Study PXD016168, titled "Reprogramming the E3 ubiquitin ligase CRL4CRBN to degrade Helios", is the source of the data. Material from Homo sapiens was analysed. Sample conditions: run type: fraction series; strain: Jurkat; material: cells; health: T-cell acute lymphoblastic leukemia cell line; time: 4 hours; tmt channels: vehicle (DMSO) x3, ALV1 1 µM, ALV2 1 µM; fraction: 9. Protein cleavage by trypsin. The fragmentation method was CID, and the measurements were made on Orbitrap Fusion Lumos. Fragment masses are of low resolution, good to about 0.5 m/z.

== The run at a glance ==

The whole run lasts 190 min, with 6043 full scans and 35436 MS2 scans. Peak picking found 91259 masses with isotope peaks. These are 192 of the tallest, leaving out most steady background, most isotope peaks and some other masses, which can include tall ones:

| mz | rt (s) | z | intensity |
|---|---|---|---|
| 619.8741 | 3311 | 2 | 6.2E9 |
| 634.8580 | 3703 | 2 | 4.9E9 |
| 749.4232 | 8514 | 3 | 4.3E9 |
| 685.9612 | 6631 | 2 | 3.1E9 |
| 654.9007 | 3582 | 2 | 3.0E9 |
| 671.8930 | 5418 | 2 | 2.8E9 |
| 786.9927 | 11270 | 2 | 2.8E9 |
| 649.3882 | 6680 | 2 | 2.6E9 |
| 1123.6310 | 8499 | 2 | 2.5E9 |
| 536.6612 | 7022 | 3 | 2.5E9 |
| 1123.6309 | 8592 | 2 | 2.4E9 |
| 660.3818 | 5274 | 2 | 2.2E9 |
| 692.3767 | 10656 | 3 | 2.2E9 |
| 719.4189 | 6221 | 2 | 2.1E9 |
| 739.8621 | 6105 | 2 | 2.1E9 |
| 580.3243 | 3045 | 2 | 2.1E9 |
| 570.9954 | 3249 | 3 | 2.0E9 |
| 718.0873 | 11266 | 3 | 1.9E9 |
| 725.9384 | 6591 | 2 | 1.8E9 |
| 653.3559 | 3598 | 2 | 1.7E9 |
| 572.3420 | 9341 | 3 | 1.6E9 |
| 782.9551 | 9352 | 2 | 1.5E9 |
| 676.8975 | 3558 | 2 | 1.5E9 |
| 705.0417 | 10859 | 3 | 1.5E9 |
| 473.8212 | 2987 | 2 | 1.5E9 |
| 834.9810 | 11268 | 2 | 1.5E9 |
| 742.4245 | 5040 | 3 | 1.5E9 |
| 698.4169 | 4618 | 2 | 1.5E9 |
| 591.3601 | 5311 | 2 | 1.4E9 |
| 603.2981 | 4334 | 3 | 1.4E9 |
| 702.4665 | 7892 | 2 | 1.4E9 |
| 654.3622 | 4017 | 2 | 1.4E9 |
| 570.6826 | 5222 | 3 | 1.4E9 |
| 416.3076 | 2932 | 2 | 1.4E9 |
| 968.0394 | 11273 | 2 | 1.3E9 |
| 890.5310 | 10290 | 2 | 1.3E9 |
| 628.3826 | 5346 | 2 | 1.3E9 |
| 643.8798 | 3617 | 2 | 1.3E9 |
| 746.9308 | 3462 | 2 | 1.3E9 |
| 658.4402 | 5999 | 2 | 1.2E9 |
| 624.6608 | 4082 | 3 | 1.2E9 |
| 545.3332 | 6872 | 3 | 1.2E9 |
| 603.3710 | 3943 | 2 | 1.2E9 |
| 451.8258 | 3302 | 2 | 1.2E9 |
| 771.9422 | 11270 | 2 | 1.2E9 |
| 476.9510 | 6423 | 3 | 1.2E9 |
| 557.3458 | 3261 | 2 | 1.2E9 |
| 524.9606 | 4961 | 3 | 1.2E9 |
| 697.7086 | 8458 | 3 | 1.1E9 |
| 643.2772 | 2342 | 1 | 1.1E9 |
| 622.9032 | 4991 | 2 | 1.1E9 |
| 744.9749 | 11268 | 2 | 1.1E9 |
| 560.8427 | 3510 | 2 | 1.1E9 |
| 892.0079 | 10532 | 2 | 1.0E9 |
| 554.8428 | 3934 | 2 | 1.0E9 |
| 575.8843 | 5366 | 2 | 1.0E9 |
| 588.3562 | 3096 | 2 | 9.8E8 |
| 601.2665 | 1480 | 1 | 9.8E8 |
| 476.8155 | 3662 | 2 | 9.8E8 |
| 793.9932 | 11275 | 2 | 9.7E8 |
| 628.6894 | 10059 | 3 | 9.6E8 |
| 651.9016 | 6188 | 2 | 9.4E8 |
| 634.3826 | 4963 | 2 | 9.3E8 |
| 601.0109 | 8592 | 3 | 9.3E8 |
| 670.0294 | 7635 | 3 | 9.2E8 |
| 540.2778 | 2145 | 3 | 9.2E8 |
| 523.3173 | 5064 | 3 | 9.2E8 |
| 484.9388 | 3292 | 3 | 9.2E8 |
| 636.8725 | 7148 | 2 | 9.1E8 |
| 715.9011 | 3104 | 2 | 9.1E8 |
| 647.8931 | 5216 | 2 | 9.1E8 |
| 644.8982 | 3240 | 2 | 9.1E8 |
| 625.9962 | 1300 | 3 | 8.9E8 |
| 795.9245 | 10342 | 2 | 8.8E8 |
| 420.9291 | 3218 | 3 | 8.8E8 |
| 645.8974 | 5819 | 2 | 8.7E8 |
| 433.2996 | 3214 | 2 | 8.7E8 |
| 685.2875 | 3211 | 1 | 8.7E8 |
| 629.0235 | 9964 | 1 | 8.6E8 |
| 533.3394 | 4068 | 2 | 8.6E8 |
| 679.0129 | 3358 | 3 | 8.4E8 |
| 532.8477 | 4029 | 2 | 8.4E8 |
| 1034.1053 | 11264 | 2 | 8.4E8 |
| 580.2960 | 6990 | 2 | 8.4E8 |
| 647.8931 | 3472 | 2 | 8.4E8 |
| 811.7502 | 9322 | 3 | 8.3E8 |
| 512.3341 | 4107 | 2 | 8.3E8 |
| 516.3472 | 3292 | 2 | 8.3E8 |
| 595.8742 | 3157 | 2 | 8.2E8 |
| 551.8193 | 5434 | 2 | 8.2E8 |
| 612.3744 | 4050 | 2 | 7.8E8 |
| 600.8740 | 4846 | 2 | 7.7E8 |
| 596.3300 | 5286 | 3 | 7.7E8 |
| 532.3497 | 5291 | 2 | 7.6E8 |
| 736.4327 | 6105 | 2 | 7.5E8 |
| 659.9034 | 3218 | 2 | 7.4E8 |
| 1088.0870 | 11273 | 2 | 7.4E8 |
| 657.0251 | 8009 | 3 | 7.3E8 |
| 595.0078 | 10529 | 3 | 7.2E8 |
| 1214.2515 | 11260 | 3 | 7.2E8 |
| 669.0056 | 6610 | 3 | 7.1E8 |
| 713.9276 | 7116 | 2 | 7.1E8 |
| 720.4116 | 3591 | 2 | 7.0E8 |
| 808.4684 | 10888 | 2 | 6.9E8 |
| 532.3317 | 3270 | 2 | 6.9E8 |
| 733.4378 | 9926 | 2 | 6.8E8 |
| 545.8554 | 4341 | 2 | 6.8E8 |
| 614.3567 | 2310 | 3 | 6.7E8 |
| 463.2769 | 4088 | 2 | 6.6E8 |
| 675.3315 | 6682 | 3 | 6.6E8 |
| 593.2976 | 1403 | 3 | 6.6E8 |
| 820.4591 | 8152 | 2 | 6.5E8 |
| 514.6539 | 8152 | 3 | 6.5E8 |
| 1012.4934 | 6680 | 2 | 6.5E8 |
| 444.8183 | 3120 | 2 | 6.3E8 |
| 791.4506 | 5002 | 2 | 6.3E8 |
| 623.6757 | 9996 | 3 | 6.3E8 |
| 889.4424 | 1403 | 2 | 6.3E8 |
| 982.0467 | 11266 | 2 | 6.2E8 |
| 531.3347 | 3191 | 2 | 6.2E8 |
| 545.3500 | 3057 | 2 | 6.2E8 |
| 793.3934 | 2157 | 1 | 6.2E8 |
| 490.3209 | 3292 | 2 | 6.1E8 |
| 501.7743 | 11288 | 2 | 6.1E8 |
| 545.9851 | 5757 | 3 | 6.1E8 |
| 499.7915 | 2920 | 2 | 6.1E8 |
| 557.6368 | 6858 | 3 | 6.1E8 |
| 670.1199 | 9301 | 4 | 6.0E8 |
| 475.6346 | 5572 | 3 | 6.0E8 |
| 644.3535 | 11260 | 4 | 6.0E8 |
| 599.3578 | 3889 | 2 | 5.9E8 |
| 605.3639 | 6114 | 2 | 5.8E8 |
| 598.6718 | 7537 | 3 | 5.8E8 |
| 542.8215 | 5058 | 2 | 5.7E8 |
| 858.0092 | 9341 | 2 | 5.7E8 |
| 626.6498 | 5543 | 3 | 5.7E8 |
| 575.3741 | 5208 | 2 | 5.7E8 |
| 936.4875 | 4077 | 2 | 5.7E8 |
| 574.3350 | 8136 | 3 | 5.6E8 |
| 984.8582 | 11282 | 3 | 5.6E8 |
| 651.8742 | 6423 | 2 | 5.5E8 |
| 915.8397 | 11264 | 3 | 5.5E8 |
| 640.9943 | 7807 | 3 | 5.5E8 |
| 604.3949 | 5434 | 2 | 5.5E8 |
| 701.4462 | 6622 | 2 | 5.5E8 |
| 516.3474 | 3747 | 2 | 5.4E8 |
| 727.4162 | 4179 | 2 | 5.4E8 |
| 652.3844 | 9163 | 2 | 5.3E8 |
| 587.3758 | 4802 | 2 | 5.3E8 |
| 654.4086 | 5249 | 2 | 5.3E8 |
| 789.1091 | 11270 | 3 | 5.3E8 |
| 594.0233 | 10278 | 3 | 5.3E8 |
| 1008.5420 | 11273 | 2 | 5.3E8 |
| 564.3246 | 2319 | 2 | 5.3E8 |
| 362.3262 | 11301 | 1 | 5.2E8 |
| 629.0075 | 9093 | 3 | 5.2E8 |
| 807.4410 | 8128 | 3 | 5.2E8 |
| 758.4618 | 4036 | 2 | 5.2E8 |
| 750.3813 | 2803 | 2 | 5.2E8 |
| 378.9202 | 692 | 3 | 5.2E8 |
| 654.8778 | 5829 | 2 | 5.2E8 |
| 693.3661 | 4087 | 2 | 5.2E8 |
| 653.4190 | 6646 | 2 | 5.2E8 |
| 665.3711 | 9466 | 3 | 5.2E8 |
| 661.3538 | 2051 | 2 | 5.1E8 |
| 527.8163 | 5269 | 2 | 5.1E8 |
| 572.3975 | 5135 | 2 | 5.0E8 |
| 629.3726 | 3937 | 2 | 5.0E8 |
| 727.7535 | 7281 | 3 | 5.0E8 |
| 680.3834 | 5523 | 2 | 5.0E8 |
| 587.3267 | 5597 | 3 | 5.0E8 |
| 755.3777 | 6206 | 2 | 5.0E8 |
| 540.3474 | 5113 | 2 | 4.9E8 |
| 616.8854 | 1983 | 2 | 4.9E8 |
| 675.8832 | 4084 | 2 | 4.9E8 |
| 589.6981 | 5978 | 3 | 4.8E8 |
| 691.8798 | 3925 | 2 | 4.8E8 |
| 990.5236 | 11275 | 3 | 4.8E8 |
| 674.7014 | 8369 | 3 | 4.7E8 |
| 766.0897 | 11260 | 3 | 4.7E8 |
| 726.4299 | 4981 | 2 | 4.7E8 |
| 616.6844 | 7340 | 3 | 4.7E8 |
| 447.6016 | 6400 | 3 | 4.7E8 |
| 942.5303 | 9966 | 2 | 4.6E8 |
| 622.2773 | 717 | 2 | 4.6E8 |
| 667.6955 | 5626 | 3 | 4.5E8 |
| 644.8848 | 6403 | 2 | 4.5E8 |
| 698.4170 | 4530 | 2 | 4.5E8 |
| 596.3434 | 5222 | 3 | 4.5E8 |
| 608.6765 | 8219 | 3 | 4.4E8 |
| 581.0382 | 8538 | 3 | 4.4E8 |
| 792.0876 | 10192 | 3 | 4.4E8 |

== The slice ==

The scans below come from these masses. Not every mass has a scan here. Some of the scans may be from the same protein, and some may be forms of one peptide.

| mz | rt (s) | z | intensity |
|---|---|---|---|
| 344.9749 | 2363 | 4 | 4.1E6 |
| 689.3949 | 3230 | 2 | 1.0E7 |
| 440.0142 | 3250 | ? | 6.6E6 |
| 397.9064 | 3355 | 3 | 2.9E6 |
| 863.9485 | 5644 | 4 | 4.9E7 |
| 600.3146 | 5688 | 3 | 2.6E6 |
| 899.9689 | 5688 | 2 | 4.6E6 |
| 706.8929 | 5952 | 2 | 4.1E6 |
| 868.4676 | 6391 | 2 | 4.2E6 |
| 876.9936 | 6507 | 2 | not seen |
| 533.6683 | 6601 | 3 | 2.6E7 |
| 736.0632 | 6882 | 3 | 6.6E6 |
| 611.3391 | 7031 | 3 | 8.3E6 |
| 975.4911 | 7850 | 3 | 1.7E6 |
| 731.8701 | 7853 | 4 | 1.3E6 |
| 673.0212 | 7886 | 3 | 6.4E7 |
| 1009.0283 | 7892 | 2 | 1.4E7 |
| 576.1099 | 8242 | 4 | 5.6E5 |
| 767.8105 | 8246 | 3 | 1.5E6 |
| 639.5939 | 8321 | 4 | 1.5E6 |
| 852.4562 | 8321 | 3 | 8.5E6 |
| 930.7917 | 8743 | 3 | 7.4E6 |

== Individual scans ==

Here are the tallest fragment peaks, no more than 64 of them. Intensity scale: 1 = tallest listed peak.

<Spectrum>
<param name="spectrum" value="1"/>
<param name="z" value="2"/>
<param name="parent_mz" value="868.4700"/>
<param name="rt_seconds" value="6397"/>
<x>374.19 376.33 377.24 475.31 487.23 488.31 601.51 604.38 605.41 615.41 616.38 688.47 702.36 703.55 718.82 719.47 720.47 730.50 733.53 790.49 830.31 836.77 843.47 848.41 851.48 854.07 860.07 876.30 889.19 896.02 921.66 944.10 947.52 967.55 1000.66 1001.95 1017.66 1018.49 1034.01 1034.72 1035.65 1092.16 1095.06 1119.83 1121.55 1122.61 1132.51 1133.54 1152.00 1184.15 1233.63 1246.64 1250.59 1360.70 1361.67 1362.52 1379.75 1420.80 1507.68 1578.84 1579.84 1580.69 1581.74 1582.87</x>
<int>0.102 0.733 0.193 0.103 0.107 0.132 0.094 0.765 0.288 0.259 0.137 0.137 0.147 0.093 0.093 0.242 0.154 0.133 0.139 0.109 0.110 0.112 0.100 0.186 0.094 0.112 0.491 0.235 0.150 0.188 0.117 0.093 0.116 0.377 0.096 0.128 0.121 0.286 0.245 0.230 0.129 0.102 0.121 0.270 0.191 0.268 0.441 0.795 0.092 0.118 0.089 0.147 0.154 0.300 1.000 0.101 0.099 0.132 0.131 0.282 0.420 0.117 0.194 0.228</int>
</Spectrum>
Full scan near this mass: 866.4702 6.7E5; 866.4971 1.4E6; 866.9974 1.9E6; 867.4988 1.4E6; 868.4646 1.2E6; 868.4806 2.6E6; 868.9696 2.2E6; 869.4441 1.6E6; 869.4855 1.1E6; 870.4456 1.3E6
Possible peptides:
1) (tmt)-SGLQSWEDIDK(tmt) - 99%
From: Tubulin-specific chaperone cofactor E-like protein (TBCEL, Q5QJ74)
Marked peaks:
m/z 374.19: b2
m/z 376.33: y1
m/z 377.24: y1+i
m/z 487.23: b3
m/z 604.38: y3
m/z 605.41: y3+i
m/z 615.41: b4
m/z 616.38: b4+i
m/z 702.36: b5
m/z 719.47: y4
m/z 848.41: y5
m/z 1034.72: y6
m/z 1035.65: y6+i
m/z 1121.55: y7
m/z 1132.51: b8
m/z 1360.70: b10

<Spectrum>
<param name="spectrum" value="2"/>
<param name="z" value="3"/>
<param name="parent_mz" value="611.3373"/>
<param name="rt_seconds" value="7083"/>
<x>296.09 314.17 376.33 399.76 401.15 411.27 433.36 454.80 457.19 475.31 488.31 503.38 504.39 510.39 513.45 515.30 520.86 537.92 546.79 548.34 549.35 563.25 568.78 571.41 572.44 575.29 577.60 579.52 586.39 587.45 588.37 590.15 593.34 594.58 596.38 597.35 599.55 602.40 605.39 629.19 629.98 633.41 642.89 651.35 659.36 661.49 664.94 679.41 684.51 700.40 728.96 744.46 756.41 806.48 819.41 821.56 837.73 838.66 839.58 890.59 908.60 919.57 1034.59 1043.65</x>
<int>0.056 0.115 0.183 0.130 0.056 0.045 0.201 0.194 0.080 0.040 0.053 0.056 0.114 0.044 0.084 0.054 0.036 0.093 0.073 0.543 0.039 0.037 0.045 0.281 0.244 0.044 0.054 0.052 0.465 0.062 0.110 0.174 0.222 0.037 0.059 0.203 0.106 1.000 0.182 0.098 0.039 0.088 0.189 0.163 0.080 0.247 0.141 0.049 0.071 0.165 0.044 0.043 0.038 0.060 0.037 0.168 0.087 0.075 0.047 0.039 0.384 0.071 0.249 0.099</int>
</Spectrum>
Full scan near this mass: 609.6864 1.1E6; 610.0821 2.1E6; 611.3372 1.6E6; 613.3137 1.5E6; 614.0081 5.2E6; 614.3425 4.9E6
Possible peptides:
1) (tmt)-DEWQQLDLAQK(tmt) - 90%
From: Zinc finger protein 484 (ZNF484, Q5JVG2)
Marked peaks:
m/z 376.33: y1
m/z 504.39: y2
m/z 515.30: b6^2
m/z 575.29: y3
m/z 586.39: y8^2
m/z 605.39: p-H2O^3
m/z 629.19: b8^2
m/z 664.94: b9^2
m/z 728.96: b10^2
m/z 744.46: y10^2

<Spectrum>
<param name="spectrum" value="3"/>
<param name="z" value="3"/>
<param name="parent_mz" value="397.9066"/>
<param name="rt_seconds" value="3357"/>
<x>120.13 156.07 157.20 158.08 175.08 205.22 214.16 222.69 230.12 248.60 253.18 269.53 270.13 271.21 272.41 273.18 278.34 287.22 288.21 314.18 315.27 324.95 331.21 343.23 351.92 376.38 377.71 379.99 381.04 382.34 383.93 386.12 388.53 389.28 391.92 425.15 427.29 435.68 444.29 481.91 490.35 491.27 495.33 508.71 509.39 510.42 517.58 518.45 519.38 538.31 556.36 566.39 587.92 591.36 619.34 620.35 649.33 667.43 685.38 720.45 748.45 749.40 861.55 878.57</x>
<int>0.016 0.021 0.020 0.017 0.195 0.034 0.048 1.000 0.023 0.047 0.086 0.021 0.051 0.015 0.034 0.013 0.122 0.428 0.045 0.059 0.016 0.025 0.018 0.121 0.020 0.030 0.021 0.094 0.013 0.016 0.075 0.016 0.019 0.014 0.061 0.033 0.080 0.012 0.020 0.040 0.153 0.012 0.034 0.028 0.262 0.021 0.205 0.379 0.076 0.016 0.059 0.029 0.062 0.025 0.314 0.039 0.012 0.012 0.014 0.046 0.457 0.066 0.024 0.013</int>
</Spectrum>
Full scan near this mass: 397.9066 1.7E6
Possible peptides:
1) (tmt)-FLEELRR - 98%
From: Anoctamin-9 (ANO9, A1A5B4) (or a close relative)
Marked peaks:
m/z 175.08: y1
m/z 222.69: y3^2
m/z 278.34: y4-H2O^2
m/z 287.22: y4^2
m/z 314.18: y2-NH3
m/z 427.29: y3-NH3
m/z 444.29: y3
m/z 490.35: b2
m/z 491.27: b2+i
m/z 509.39: b6^2
m/z 591.36: a3
m/z 619.34: b3
m/z 620.35: b3+i
m/z 748.45: b4
m/z 749.40: b4+i
m/z 861.55: b5

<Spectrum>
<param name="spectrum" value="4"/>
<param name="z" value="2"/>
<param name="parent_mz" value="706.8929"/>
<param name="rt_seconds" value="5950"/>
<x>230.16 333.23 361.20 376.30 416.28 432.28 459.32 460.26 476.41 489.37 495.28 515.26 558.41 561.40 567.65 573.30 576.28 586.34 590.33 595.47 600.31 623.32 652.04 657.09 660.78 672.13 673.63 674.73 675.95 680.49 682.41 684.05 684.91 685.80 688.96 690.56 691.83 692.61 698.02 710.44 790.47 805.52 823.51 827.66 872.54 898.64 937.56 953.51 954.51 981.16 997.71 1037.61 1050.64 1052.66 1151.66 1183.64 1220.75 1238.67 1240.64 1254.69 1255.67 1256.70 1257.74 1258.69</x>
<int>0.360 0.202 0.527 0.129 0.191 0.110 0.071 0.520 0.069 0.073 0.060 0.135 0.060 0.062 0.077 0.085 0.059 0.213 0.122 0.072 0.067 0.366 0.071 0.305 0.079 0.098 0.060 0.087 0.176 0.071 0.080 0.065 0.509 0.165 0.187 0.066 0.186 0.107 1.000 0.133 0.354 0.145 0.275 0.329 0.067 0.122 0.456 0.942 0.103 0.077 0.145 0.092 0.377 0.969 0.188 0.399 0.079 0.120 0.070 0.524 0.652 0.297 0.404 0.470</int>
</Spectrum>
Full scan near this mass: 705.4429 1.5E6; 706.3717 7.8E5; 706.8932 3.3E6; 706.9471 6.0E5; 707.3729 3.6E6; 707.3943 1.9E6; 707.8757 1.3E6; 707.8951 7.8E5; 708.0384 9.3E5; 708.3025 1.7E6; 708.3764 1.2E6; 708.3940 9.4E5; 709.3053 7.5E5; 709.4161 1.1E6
Possible peptides:
1) (tmt)-MVYSINLTSR - 99%
From: TRAF3-interacting protein 1 (TRAF3IP1, Q8TDR0)
Marked peaks:
m/z 333.23: a1
m/z 361.20: b1
m/z 432.28: a2
m/z 459.32: y4-NH3
m/z 460.26: b2
m/z 476.41: y4
m/z 573.30: y5-NH3
m/z 590.33: y5
m/z 595.47: a3
m/z 623.32: b3
m/z 682.41: a4
m/z 698.02: p-H2O^2
m/z 710.44: b4
m/z 790.47: y7
m/z 805.52: b5-H2O
m/z 823.51: b5
m/z 937.56: b6
m/z 953.51: y8
m/z 954.51: y8+i
m/z 1050.64: b7
m/z 1052.66: y9
m/z 1151.66: b8
m/z 1220.75: b9-H2O
m/z 1238.67: b9

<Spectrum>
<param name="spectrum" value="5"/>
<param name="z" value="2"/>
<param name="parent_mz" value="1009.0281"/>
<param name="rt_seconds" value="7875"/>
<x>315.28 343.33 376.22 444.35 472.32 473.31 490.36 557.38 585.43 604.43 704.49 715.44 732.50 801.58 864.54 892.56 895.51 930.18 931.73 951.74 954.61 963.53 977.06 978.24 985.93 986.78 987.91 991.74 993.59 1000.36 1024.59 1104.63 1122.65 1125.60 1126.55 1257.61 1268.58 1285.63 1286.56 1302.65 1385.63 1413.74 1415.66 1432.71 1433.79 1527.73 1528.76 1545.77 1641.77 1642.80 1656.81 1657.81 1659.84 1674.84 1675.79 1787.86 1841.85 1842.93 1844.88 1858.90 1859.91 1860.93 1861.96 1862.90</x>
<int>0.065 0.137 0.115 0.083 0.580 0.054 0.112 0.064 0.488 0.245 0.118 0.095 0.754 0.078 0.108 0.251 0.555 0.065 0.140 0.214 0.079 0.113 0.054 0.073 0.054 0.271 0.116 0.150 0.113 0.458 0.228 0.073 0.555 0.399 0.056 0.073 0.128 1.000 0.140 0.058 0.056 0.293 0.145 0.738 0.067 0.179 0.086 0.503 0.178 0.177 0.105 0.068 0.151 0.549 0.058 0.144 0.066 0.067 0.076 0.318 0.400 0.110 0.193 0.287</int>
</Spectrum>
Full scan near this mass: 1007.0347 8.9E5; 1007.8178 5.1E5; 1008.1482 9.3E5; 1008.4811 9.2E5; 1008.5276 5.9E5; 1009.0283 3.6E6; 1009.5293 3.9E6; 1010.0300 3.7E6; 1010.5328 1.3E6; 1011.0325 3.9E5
Possible peptides:
1) (tmt)-IELFC(cam)TEYQNNK(tmt) - 99%
From: COMM domain-containing protein 3 (COMMD3, Q9UBI1)
Marked peaks:
m/z 315.28: a1
m/z 343.33: b1
m/z 376.22: y1
m/z 444.35: a2
m/z 472.32: b2
m/z 490.36: y2
m/z 557.38: a3
m/z 585.43: b3
m/z 604.43: y3
m/z 704.49: a4
m/z 715.44: y4-NH3 or b4-NH3
m/z 732.50: y4 or b4
m/z 864.54: a5
m/z 892.56: b5
m/z 895.51: y5
m/z 993.59: b6
m/z 1000.36: p-H2O^2
m/z 1024.59: y6
m/z 1104.63: b7-H2O
m/z 1122.65: b7
m/z 1125.60: y7
m/z 1126.55: y7+i
m/z 1257.61: a8
m/z 1268.58: y8-NH3
m/z 1285.63: y8
m/z 1286.56: y8+i
m/z 1413.74: b9
m/z 1415.66: y9-NH3
m/z 1432.71: y9
m/z 1433.79: y9+i
m/z 1527.73: b10
m/z 1545.77: y10
m/z 1641.77: b11
m/z 1642.80: b11+i
m/z 1656.81: y11-H2O
m/z 1674.84: y11
m/z 1675.79: y11+i

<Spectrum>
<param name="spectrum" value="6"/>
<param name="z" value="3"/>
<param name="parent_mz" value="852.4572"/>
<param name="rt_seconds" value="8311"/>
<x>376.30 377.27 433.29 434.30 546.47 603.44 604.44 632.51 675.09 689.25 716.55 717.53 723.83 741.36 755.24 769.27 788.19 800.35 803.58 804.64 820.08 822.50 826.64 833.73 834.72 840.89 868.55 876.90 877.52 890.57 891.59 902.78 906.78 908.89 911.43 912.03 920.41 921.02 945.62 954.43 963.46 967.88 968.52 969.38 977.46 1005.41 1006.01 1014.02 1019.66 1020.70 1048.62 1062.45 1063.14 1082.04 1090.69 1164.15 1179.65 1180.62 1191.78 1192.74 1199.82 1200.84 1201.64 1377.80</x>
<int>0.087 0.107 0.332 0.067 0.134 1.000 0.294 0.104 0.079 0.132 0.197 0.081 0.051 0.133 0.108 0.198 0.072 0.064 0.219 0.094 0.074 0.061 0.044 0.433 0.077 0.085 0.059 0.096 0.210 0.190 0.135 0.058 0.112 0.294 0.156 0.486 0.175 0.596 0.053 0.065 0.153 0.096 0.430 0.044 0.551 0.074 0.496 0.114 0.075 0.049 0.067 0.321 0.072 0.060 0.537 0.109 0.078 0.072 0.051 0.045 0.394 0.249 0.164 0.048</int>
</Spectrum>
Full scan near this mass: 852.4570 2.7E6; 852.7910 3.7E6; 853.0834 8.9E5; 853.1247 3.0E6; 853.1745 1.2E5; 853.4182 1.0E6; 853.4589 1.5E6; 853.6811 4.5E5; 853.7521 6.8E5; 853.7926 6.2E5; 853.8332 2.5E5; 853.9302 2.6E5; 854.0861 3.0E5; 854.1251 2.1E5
Possible peptides:
1) (tmt)-FPRPVYC(cam)NLC(cam)ESSIGLGK(tmt) - 99%
From: Diacylglycerol kinase alpha (DGKA, P23743)
Marked peaks:
m/z 376.30: y1
m/z 377.27: b1
m/z 433.29: y2
m/z 434.30: y2+i
m/z 546.47: y3
m/z 603.44: y4
m/z 604.44: y4+i
m/z 632.51: b8^2
m/z 716.55: y5
m/z 717.53: y5+i
m/z 769.27: b10^2
m/z 803.58: y6
m/z 804.64: y6+i
m/z 826.64: b5
m/z 833.73: b11^2
m/z 876.90: b12^2
m/z 890.57: y7
m/z 891.59: y7+i
m/z 911.43: b13-H2O^2
m/z 920.41: b13^2
m/z 963.46: y15^2
m/z 977.46: b14^2
m/z 1005.41: b15^2
m/z 1019.66: y8
m/z 1020.70: y8+i
m/z 1062.45: b16^2
m/z 1179.65: y9
m/z 1180.62: y9+i

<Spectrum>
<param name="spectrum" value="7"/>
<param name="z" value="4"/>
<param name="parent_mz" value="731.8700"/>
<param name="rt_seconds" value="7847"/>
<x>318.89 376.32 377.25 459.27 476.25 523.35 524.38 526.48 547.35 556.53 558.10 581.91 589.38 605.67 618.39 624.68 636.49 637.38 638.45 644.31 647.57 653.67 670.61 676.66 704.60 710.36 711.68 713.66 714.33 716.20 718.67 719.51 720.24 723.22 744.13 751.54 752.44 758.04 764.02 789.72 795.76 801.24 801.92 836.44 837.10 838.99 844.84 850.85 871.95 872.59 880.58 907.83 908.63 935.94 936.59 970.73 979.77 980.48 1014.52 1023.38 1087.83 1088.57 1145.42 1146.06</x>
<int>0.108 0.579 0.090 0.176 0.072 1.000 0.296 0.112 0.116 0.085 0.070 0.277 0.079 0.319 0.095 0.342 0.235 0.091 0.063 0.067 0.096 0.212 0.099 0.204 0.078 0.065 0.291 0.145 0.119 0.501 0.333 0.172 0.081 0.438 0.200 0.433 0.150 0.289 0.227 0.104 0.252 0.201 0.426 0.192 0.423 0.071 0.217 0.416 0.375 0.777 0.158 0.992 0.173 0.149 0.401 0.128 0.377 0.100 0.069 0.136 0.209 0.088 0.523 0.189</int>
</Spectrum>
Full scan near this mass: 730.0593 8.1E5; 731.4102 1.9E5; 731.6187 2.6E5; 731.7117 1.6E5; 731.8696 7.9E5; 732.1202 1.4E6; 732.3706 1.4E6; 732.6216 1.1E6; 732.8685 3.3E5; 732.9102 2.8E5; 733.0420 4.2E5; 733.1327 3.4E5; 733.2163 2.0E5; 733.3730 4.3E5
Possible peptides:
1) (tmt)-LLTEMVMSHSQGGAAAGSSEDLM(ox)K(tmt) - 99%
From: ADP-ribosylation factor-binding protein GGA1 (GGA1, Q9UJY5)
Marked peaks:
m/z 318.89: y3^2
m/z 376.32: y1
m/z 377.25: y1+i
m/z 523.35: y2
m/z 524.38: y2+i
m/z 556.53: y8^2
m/z 618.39: y3-H2O
m/z 636.49: y3
m/z 637.38: y3+i
m/z 670.61: y18^3
m/z 720.24: y13^2
m/z 744.13: b11^2
m/z 751.54: y4
m/z 752.44: y4+i
m/z 801.24: b13^2
m/z 836.44: b14^2
m/z 871.95: b15^2
m/z 880.58: y5
m/z 907.83: b16^2
m/z 935.94: b17^2
m/z 970.73: b18-H2O^2
m/z 979.77: b18^2
m/z 1023.38: b19^2
m/z 1087.83: b20^2
m/z 1145.42: b21^2

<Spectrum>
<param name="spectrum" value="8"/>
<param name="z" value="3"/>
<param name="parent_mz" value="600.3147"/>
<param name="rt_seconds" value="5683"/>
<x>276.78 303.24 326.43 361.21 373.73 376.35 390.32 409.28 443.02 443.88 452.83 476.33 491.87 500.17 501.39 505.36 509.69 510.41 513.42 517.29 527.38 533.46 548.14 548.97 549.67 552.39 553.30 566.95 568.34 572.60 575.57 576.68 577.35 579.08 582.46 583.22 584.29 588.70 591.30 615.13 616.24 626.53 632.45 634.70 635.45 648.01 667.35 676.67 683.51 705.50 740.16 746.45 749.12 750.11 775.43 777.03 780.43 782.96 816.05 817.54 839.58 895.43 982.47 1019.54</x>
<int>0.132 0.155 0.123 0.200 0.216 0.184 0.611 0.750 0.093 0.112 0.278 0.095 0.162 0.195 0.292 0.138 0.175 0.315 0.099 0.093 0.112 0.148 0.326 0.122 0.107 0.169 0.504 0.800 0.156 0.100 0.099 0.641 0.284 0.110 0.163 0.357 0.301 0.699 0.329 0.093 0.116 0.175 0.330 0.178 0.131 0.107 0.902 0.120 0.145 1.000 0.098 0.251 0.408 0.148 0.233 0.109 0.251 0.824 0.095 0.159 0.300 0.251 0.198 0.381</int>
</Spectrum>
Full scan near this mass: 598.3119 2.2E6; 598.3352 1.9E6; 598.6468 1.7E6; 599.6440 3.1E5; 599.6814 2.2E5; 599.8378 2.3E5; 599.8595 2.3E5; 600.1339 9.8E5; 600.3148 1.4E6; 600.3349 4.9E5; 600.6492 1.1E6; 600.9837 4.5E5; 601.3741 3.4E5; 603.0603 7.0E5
Possible peptides:
1) (tmt)-FVGVNASDINYSAGR - 99%
From: Prostaglandin reductase 3 (PTGR3, Q8N4Q0)
Marked peaks:
m/z 303.24: y3
m/z 390.32: y4
m/z 452.83: b7^2
m/z 476.33: b2
m/z 491.87: y9^2
m/z 505.36: a3
m/z 510.41: b8^2
m/z 527.38: y10^2
m/z 533.46: b3
m/z 553.30: y5
m/z 566.95: b9^2
m/z 632.45: b4
m/z 667.35: y6
m/z 705.50: b11^2
m/z 746.45: b5
m/z 749.12: b12^2
m/z 775.43: b13-H2O^2
m/z 780.43: y7
m/z 817.54: b6
m/z 895.43: y8
m/z 982.47: y9
m/z 1019.54: b8

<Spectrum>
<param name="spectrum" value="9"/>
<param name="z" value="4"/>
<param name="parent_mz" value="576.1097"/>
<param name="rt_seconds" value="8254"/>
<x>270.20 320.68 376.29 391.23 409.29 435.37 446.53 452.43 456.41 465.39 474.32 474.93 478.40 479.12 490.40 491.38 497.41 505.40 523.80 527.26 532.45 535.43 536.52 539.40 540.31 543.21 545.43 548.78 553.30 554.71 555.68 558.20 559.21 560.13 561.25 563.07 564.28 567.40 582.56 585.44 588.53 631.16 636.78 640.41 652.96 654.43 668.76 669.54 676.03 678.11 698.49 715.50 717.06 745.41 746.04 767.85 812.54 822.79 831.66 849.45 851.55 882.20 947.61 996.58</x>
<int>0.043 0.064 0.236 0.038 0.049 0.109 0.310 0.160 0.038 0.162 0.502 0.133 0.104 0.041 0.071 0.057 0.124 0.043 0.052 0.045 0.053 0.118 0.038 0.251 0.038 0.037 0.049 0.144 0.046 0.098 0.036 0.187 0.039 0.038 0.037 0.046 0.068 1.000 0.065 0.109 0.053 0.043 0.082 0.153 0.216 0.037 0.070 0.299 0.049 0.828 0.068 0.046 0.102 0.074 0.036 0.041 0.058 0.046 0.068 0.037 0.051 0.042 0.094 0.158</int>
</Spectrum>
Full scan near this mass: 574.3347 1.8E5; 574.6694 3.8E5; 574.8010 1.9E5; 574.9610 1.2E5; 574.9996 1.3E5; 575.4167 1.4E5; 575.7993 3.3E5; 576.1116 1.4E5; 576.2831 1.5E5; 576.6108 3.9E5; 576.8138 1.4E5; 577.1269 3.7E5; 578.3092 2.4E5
Possible peptides:
1) (tmt)-IIELNGQK(tmt)PPLTYK(tmt) - 99%
From: Cryptochrome-2 (CRY2, Q49AN0)
Marked peaks:
m/z 270.20: y2^2
m/z 376.29: y1
m/z 456.41: b2
m/z 474.32: y6^2
m/z 478.40: y8^3
m/z 497.41: y9^3
m/z 535.43: y10^3
m/z 539.40: y2
m/z 540.31: y2+i
m/z 567.40: b3-H2O
m/z 585.44: b3
m/z 640.41: y3
m/z 652.96: y7^2
m/z 678.11: b8^2
m/z 698.49: b4
m/z 717.06: y8^2
m/z 812.54: b5
m/z 831.66: b11^2
m/z 851.55: b6-H2O
m/z 882.20: b12^2
m/z 947.61: y6

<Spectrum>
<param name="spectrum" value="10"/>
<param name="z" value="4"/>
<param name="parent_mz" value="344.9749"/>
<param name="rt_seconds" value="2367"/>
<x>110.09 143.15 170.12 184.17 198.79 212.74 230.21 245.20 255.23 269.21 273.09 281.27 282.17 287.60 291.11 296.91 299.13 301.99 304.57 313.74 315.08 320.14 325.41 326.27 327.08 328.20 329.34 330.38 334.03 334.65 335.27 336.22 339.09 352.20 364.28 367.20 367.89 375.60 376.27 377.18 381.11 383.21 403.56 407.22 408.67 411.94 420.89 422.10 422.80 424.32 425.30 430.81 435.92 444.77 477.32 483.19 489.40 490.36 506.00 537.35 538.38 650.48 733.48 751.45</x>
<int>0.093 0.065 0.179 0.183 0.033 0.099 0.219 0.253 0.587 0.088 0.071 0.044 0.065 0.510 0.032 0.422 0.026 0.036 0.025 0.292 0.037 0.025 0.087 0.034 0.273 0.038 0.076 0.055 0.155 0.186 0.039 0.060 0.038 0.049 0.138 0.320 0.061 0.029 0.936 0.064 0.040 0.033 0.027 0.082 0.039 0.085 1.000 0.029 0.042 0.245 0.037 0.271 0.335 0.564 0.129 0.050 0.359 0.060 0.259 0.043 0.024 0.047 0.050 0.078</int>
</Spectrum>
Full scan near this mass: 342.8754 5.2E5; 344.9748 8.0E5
Possible peptides:
1) (tmt)-HGILTHLK(tmt) - 99%
From: Methionine synthase reductase (MTRR, Q9UBK8)
Marked peaks:
m/z 110.09: imm. H
m/z 184.17: b1^2
m/z 212.74: b2^2
m/z 245.20: y2^2
m/z 269.21: b3^2
m/z 296.91: b6^3
m/z 313.74: y3^2
m/z 334.65: b7^3
m/z 364.28: y4^2
m/z 367.20: b1
m/z 376.27: y1
m/z 377.18: y1+i
m/z 411.94: y5-H2O^2
m/z 420.89: y5^2
m/z 424.32: b2
m/z 425.30: b2+i
m/z 435.92: b6-H2O^2
m/z 444.77: b6^2
m/z 477.32: y6^2
m/z 489.40: y2
m/z 490.36: y2+i
m/z 506.00: y7^2
m/z 537.35: b3
m/z 650.48: b4
m/z 751.45: b5

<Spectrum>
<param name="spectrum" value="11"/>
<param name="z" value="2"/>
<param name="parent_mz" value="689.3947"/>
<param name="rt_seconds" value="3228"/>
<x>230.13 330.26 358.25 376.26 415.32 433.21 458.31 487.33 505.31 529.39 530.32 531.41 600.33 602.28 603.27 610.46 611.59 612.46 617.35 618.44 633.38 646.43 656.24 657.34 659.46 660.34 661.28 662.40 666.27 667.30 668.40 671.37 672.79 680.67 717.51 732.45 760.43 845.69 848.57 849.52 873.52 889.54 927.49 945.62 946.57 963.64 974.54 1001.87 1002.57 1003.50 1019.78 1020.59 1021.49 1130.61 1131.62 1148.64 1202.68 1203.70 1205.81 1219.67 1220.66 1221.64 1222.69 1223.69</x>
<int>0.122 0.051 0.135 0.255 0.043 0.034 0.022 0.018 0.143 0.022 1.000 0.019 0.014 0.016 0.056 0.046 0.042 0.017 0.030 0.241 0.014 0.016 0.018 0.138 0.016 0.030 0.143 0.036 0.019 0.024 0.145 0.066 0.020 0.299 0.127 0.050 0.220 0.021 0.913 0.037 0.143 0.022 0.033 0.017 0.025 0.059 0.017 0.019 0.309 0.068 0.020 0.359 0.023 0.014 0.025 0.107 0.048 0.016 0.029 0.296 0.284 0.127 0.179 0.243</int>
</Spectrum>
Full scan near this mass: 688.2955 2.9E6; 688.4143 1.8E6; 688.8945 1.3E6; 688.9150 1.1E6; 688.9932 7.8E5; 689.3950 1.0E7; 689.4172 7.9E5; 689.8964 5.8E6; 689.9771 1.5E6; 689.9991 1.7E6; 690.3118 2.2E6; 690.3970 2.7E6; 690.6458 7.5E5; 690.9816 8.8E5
Possible peptides:
1) (tmt)-QGDMVLEK(tmt) - 90%
2) (tmt)-EVC(cam)IDVGK(tmt) - 5%
More than one sequence is compatible with the scan.
Marked peaks under the best match:
m/z 330.26: a1
m/z 358.25: b1
m/z 376.26: y1
m/z 415.32: b2
m/z 505.31: y2
m/z 530.32: b3
m/z 531.41: b3+i
m/z 618.44: y3
m/z 661.28: b4
m/z 662.40: b4+i
m/z 680.67: p-H2O^2
m/z 717.51: y4
m/z 732.45: a5
m/z 760.43: b5
m/z 848.57: y5
m/z 849.52: y5+i
m/z 873.52: b6
m/z 946.57: y6-NH3
m/z 963.64: y6
m/z 1002.57: b7
m/z 1020.59: y7
m/z 1021.49: y7+i

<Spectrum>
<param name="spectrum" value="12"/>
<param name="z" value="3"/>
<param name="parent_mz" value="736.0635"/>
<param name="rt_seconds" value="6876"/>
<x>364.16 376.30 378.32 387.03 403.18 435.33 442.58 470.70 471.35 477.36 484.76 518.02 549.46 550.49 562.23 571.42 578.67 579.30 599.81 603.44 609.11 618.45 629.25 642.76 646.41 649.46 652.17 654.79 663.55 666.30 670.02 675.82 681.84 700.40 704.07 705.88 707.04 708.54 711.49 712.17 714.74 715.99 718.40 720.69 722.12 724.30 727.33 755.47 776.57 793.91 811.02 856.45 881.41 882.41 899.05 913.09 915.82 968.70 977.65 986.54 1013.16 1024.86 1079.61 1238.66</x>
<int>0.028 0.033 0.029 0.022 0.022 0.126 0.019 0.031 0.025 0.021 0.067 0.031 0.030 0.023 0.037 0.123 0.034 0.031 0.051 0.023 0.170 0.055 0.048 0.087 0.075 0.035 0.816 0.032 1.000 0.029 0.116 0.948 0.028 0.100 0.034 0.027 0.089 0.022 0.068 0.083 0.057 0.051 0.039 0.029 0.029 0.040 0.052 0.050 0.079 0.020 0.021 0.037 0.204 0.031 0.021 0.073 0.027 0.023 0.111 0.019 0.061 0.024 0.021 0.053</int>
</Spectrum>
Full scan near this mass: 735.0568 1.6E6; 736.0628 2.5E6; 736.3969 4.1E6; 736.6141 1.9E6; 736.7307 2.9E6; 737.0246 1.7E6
Possible peptides:
1) (tmt)-LQFHNVK(tmt)PEC(cam)LEAY - 99%
From: Protein NipSnap homolog 2 (NIPSNAP2, O75323)
Marked peaks:
m/z 364.16: y3-H2O
m/z 435.33: b5^2
m/z 471.35: b2
m/z 477.36: y4-H2O
m/z 571.42: b10^3
m/z 609.11: b11^3
m/z 618.45: b3
m/z 652.17: b12^3
m/z 663.55: b7^2
m/z 675.82: b13^3
m/z 712.17: b8^2
m/z 755.47: b4
m/z 776.57: b9^2
m/z 881.41: y7
m/z 882.41: y7+i
m/z 913.09: b11^2
m/z 977.65: b12^2
m/z 1013.16: b13^2
m/z 1238.66: y8

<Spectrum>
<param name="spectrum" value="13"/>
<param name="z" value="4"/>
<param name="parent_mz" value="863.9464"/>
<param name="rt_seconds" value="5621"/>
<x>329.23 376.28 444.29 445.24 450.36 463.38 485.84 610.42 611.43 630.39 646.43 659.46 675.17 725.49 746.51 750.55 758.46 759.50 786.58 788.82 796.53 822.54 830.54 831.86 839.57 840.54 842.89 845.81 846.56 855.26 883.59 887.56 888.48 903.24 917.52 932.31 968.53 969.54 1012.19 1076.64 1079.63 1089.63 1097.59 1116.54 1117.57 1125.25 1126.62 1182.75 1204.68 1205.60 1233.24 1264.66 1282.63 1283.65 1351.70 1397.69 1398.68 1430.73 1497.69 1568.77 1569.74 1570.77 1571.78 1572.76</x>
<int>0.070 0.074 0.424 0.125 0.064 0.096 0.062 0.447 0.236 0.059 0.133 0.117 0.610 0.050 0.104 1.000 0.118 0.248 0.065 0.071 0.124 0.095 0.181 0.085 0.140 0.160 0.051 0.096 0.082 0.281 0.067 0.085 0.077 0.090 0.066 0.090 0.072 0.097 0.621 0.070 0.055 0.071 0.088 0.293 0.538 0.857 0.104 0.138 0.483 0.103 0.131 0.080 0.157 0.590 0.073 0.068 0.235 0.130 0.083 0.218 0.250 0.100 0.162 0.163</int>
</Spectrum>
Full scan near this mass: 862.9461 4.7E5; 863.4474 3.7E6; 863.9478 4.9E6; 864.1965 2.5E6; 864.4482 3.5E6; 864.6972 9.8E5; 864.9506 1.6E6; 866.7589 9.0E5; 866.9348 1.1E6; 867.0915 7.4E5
Possible peptides:
1) (tmt)-DTSLLASATDPEPC(cam)SSPHRPQMVSPVSK(tmt) - 99%
From: Protein TMED8 (TMED8, Q6PL24)
Marked peaks:
m/z 376.28: y1
m/z 463.38: y2
m/z 646.43: b4
m/z 659.46: y4
m/z 675.17: y16^3
m/z 746.51: y5
m/z 750.55: y18^3
m/z 759.50: b5
m/z 788.82: y19^3
m/z 796.53: y12^2
m/z 822.54: y20^3
m/z 830.54: b6
m/z 845.81: y6
m/z 883.59: y14^2
m/z 903.24: b23^3
m/z 917.52: b7
m/z 932.31: b24^3
m/z 1012.19: y16^2
m/z 1076.64: y17^2
m/z 1089.63: b9
m/z 1117.57: b19-H2O^2
m/z 1125.25: y18^2
m/z 1126.62: b19^2
m/z 1182.75: y19^2
m/z 1204.68: b10
m/z 1205.60: b10+i
m/z 1233.24: y20^2
m/z 1283.65: b11-H2O
m/z 1397.69: b24^2
m/z 1430.73: b12

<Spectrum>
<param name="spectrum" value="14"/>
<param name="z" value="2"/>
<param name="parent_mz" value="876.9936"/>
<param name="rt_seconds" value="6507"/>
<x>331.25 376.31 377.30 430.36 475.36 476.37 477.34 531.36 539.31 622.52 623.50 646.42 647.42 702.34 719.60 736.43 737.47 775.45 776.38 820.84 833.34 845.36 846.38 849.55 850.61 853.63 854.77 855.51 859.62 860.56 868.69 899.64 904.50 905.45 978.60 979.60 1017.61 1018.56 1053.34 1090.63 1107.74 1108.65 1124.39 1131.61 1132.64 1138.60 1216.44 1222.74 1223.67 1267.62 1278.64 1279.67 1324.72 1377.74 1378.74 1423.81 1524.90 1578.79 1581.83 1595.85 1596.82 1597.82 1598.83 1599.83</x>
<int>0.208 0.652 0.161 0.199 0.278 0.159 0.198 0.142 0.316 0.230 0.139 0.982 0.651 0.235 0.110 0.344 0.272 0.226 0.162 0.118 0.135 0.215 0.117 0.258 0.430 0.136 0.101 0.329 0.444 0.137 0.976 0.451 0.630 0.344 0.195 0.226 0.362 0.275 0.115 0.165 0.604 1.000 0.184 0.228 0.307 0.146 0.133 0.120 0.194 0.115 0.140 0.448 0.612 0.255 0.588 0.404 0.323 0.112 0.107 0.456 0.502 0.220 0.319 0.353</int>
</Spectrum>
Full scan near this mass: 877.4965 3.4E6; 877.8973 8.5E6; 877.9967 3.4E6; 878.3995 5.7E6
Possible peptides:
1) (tmt)-TVTDEEINFVK(tmt) - 99%
From: Ubiquitin carboxyl-terminal hydrolase 28 (USP28, Q96RU2)
Marked peaks:
m/z 331.25: b1
m/z 376.31: y1
m/z 377.30: y1+i
m/z 430.36: b2
m/z 475.36: y2
m/z 531.36: b3
m/z 622.52: y3
m/z 646.42: b4
m/z 736.43: y4
m/z 775.45: b5
m/z 849.55: y5
m/z 904.50: b6
m/z 905.45: b6+i
m/z 978.60: y6
m/z 1017.61: b7
m/z 1018.56: b7+i
m/z 1090.63: y7-NH3
m/z 1107.74: y7
m/z 1131.61: b8
m/z 1222.74: y8
m/z 1278.64: b9
m/z 1377.74: b10

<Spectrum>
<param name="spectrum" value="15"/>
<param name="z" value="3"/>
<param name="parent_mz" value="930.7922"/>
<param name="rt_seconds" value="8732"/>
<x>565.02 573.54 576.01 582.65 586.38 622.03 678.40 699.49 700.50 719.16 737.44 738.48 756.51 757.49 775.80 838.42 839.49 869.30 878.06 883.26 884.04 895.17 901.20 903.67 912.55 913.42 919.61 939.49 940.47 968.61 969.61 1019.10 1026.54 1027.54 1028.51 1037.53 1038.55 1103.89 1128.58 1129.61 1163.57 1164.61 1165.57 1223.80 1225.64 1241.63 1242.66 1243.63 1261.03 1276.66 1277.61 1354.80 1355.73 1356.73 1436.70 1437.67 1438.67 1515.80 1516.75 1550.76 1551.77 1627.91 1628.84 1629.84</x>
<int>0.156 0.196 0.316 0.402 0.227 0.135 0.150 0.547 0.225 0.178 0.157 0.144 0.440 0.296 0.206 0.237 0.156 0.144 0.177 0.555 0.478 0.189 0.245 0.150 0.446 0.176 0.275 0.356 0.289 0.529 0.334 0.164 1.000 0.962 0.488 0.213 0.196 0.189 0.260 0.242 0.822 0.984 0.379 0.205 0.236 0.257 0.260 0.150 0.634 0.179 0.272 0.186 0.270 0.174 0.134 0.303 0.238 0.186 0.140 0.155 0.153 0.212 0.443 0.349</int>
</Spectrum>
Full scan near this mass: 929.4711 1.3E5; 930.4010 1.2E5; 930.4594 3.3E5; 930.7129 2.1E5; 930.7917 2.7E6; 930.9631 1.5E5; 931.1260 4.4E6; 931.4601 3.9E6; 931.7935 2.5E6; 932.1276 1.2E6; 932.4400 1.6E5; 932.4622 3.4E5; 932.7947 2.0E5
Possible peptides:
1) (tmt)-VQELGPDC(cam)ILC(cam)IHSTTSC(cam)FAPR - 99%
From: O-phosphoseryl-tRNA(Sec) selenium transferase (SEPSECS, Q9HD40)
Marked peaks:
m/z 565.02: b8^2
m/z 586.38: b3
m/z 699.49: b4
m/z 700.50: b4+i
m/z 719.16: y12^2
m/z 737.44: y6
m/z 756.51: b5
m/z 775.80: y13^2
m/z 838.42: y7
m/z 839.49: y7+i
m/z 883.26: b13^2
m/z 939.49: y8
m/z 968.61: b7
m/z 1026.54: y9
m/z 1037.53: y18-H2O^2
m/z 1128.58: b8
m/z 1163.57: y10
m/z 1241.63: b9
m/z 1276.66: y11
m/z 1354.80: b10
m/z 1436.70: y12
m/z 1627.91: b12

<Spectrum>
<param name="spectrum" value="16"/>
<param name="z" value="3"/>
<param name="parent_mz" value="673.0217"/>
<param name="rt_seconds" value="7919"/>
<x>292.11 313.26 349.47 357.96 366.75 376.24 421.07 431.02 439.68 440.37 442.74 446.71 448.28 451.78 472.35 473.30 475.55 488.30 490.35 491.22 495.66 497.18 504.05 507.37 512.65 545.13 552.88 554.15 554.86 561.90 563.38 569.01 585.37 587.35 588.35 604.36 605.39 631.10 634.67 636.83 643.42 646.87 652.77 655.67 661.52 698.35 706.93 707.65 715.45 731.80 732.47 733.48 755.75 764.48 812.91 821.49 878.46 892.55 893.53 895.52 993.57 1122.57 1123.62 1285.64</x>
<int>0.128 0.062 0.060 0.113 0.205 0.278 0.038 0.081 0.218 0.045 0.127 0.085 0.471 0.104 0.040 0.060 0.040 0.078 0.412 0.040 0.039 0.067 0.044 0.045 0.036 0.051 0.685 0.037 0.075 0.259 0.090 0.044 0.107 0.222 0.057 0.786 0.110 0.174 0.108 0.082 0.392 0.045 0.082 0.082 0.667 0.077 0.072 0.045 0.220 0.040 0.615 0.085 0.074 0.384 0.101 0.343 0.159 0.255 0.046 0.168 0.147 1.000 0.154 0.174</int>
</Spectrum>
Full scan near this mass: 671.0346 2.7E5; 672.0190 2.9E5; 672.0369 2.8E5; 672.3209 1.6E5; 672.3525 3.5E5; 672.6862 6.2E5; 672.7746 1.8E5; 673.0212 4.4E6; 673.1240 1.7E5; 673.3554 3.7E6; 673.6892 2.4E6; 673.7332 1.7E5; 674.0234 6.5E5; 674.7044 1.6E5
The same neutral mass as scan 5, at another charge. Recurring here: that scan's b3, b5, b6, b7, y1, y2, y3 and y5.
Possible peptides:
1) (tmt)-IELFC(cam)TEYQNNK(tmt) - 99%
From: COMM domain-containing protein 3 (COMMD3, Q9UBI1)
Marked peaks:
m/z 366.75: y4^2 or b4^2
m/z 376.24: y1
m/z 448.28: y5^2
m/z 473.30: y2-NH3
m/z 488.30: b6-H2O^2
m/z 490.35: y2
m/z 491.22: y2+i
m/z 512.65: y6^2
m/z 552.88: b7-H2O^2
m/z 561.90: b7^2
m/z 563.38: y7^2
m/z 585.37: b3
m/z 587.35: y3-NH3
m/z 588.35: y3-NH3+i
m/z 604.36: y3
m/z 605.39: y3+i
m/z 643.42: y8^2 or b8^2
m/z 698.35: b9-H2O^2
m/z 715.45: y4-NH3 or b4-NH3
m/z 732.47: y4 or b4
m/z 764.48: b10^2
m/z 821.49: b11^2
m/z 878.46: y5-NH3
m/z 892.55: b5
m/z 893.53: b5+i
m/z 895.52: y5
m/z 993.57: b6
m/z 1122.57: b7
m/z 1123.62: b7+i
m/z 1285.64: y8 or b8

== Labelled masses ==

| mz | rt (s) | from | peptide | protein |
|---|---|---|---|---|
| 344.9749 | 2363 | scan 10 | (tmt)-HGILTHLK(tmt) | MTRR |
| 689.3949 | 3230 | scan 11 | (tmt)-QGDMVLEK(tmt) | - |
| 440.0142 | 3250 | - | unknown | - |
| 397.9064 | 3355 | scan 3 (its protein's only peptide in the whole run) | (tmt)-FLEELRR | ANO9 (or a close relative) (rests on one peptide) |
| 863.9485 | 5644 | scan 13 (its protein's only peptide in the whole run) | (tmt)-DTSLLASATDPEPC(cam)SSPHRPQMVSPVSK(tmt) | TMED8 (rests on one peptide) |
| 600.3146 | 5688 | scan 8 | (tmt)-FVGVNASDINYSAGR | PTGR3 |
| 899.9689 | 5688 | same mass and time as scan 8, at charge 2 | (tmt)-FVGVNASDINYSAGR | PTGR3 |
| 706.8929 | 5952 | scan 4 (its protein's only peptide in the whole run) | (tmt)-MVYSINLTSR | TRAF3IP1 (rests on one peptide) |
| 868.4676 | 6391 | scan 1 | (tmt)-SGLQSWEDIDK(tmt) | TBCEL |
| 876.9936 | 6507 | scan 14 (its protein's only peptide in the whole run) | (tmt)-TVTDEEINFVK(tmt) | USP28 (rests on one peptide) |
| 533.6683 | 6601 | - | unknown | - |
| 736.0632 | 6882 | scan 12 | (tmt)-LQFHNVK(tmt)PEC(cam)LEAY | NIPSNAP2 |
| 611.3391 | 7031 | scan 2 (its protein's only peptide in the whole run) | (tmt)-DEWQQLDLAQK(tmt) | ZNF484 (rests on one peptide) |
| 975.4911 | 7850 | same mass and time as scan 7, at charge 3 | (tmt)-LLTEMVMSHSQGGAAAGSSEDLM(ox)K(tmt) | GGA1 |
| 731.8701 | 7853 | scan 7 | (tmt)-LLTEMVMSHSQGGAAAGSSEDLM(ox)K(tmt) | GGA1 |
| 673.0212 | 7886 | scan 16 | (tmt)-IELFC(cam)TEYQNNK(tmt) | COMMD3 |
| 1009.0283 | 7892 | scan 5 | (tmt)-IELFC(cam)TEYQNNK(tmt) | COMMD3 |
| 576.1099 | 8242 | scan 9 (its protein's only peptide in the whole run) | (tmt)-IIELNGQK(tmt)PPLTYK(tmt) | CRY2 (rests on one peptide) |
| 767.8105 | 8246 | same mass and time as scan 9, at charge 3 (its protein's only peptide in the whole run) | (tmt)-IIELNGQK(tmt)PPLTYK(tmt) | CRY2 (rests on one peptide) |
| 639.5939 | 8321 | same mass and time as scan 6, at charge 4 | (tmt)-FPRPVYC(cam)NLC(cam)ESSIGLGK(tmt) | DGKA |
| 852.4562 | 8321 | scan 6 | (tmt)-FPRPVYC(cam)NLC(cam)ESSIGLGK(tmt) | DGKA |
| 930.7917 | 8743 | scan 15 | (tmt)-VQELGPDC(cam)ILC(cam)IHSTTSC(cam)FAPR | SEPSECS |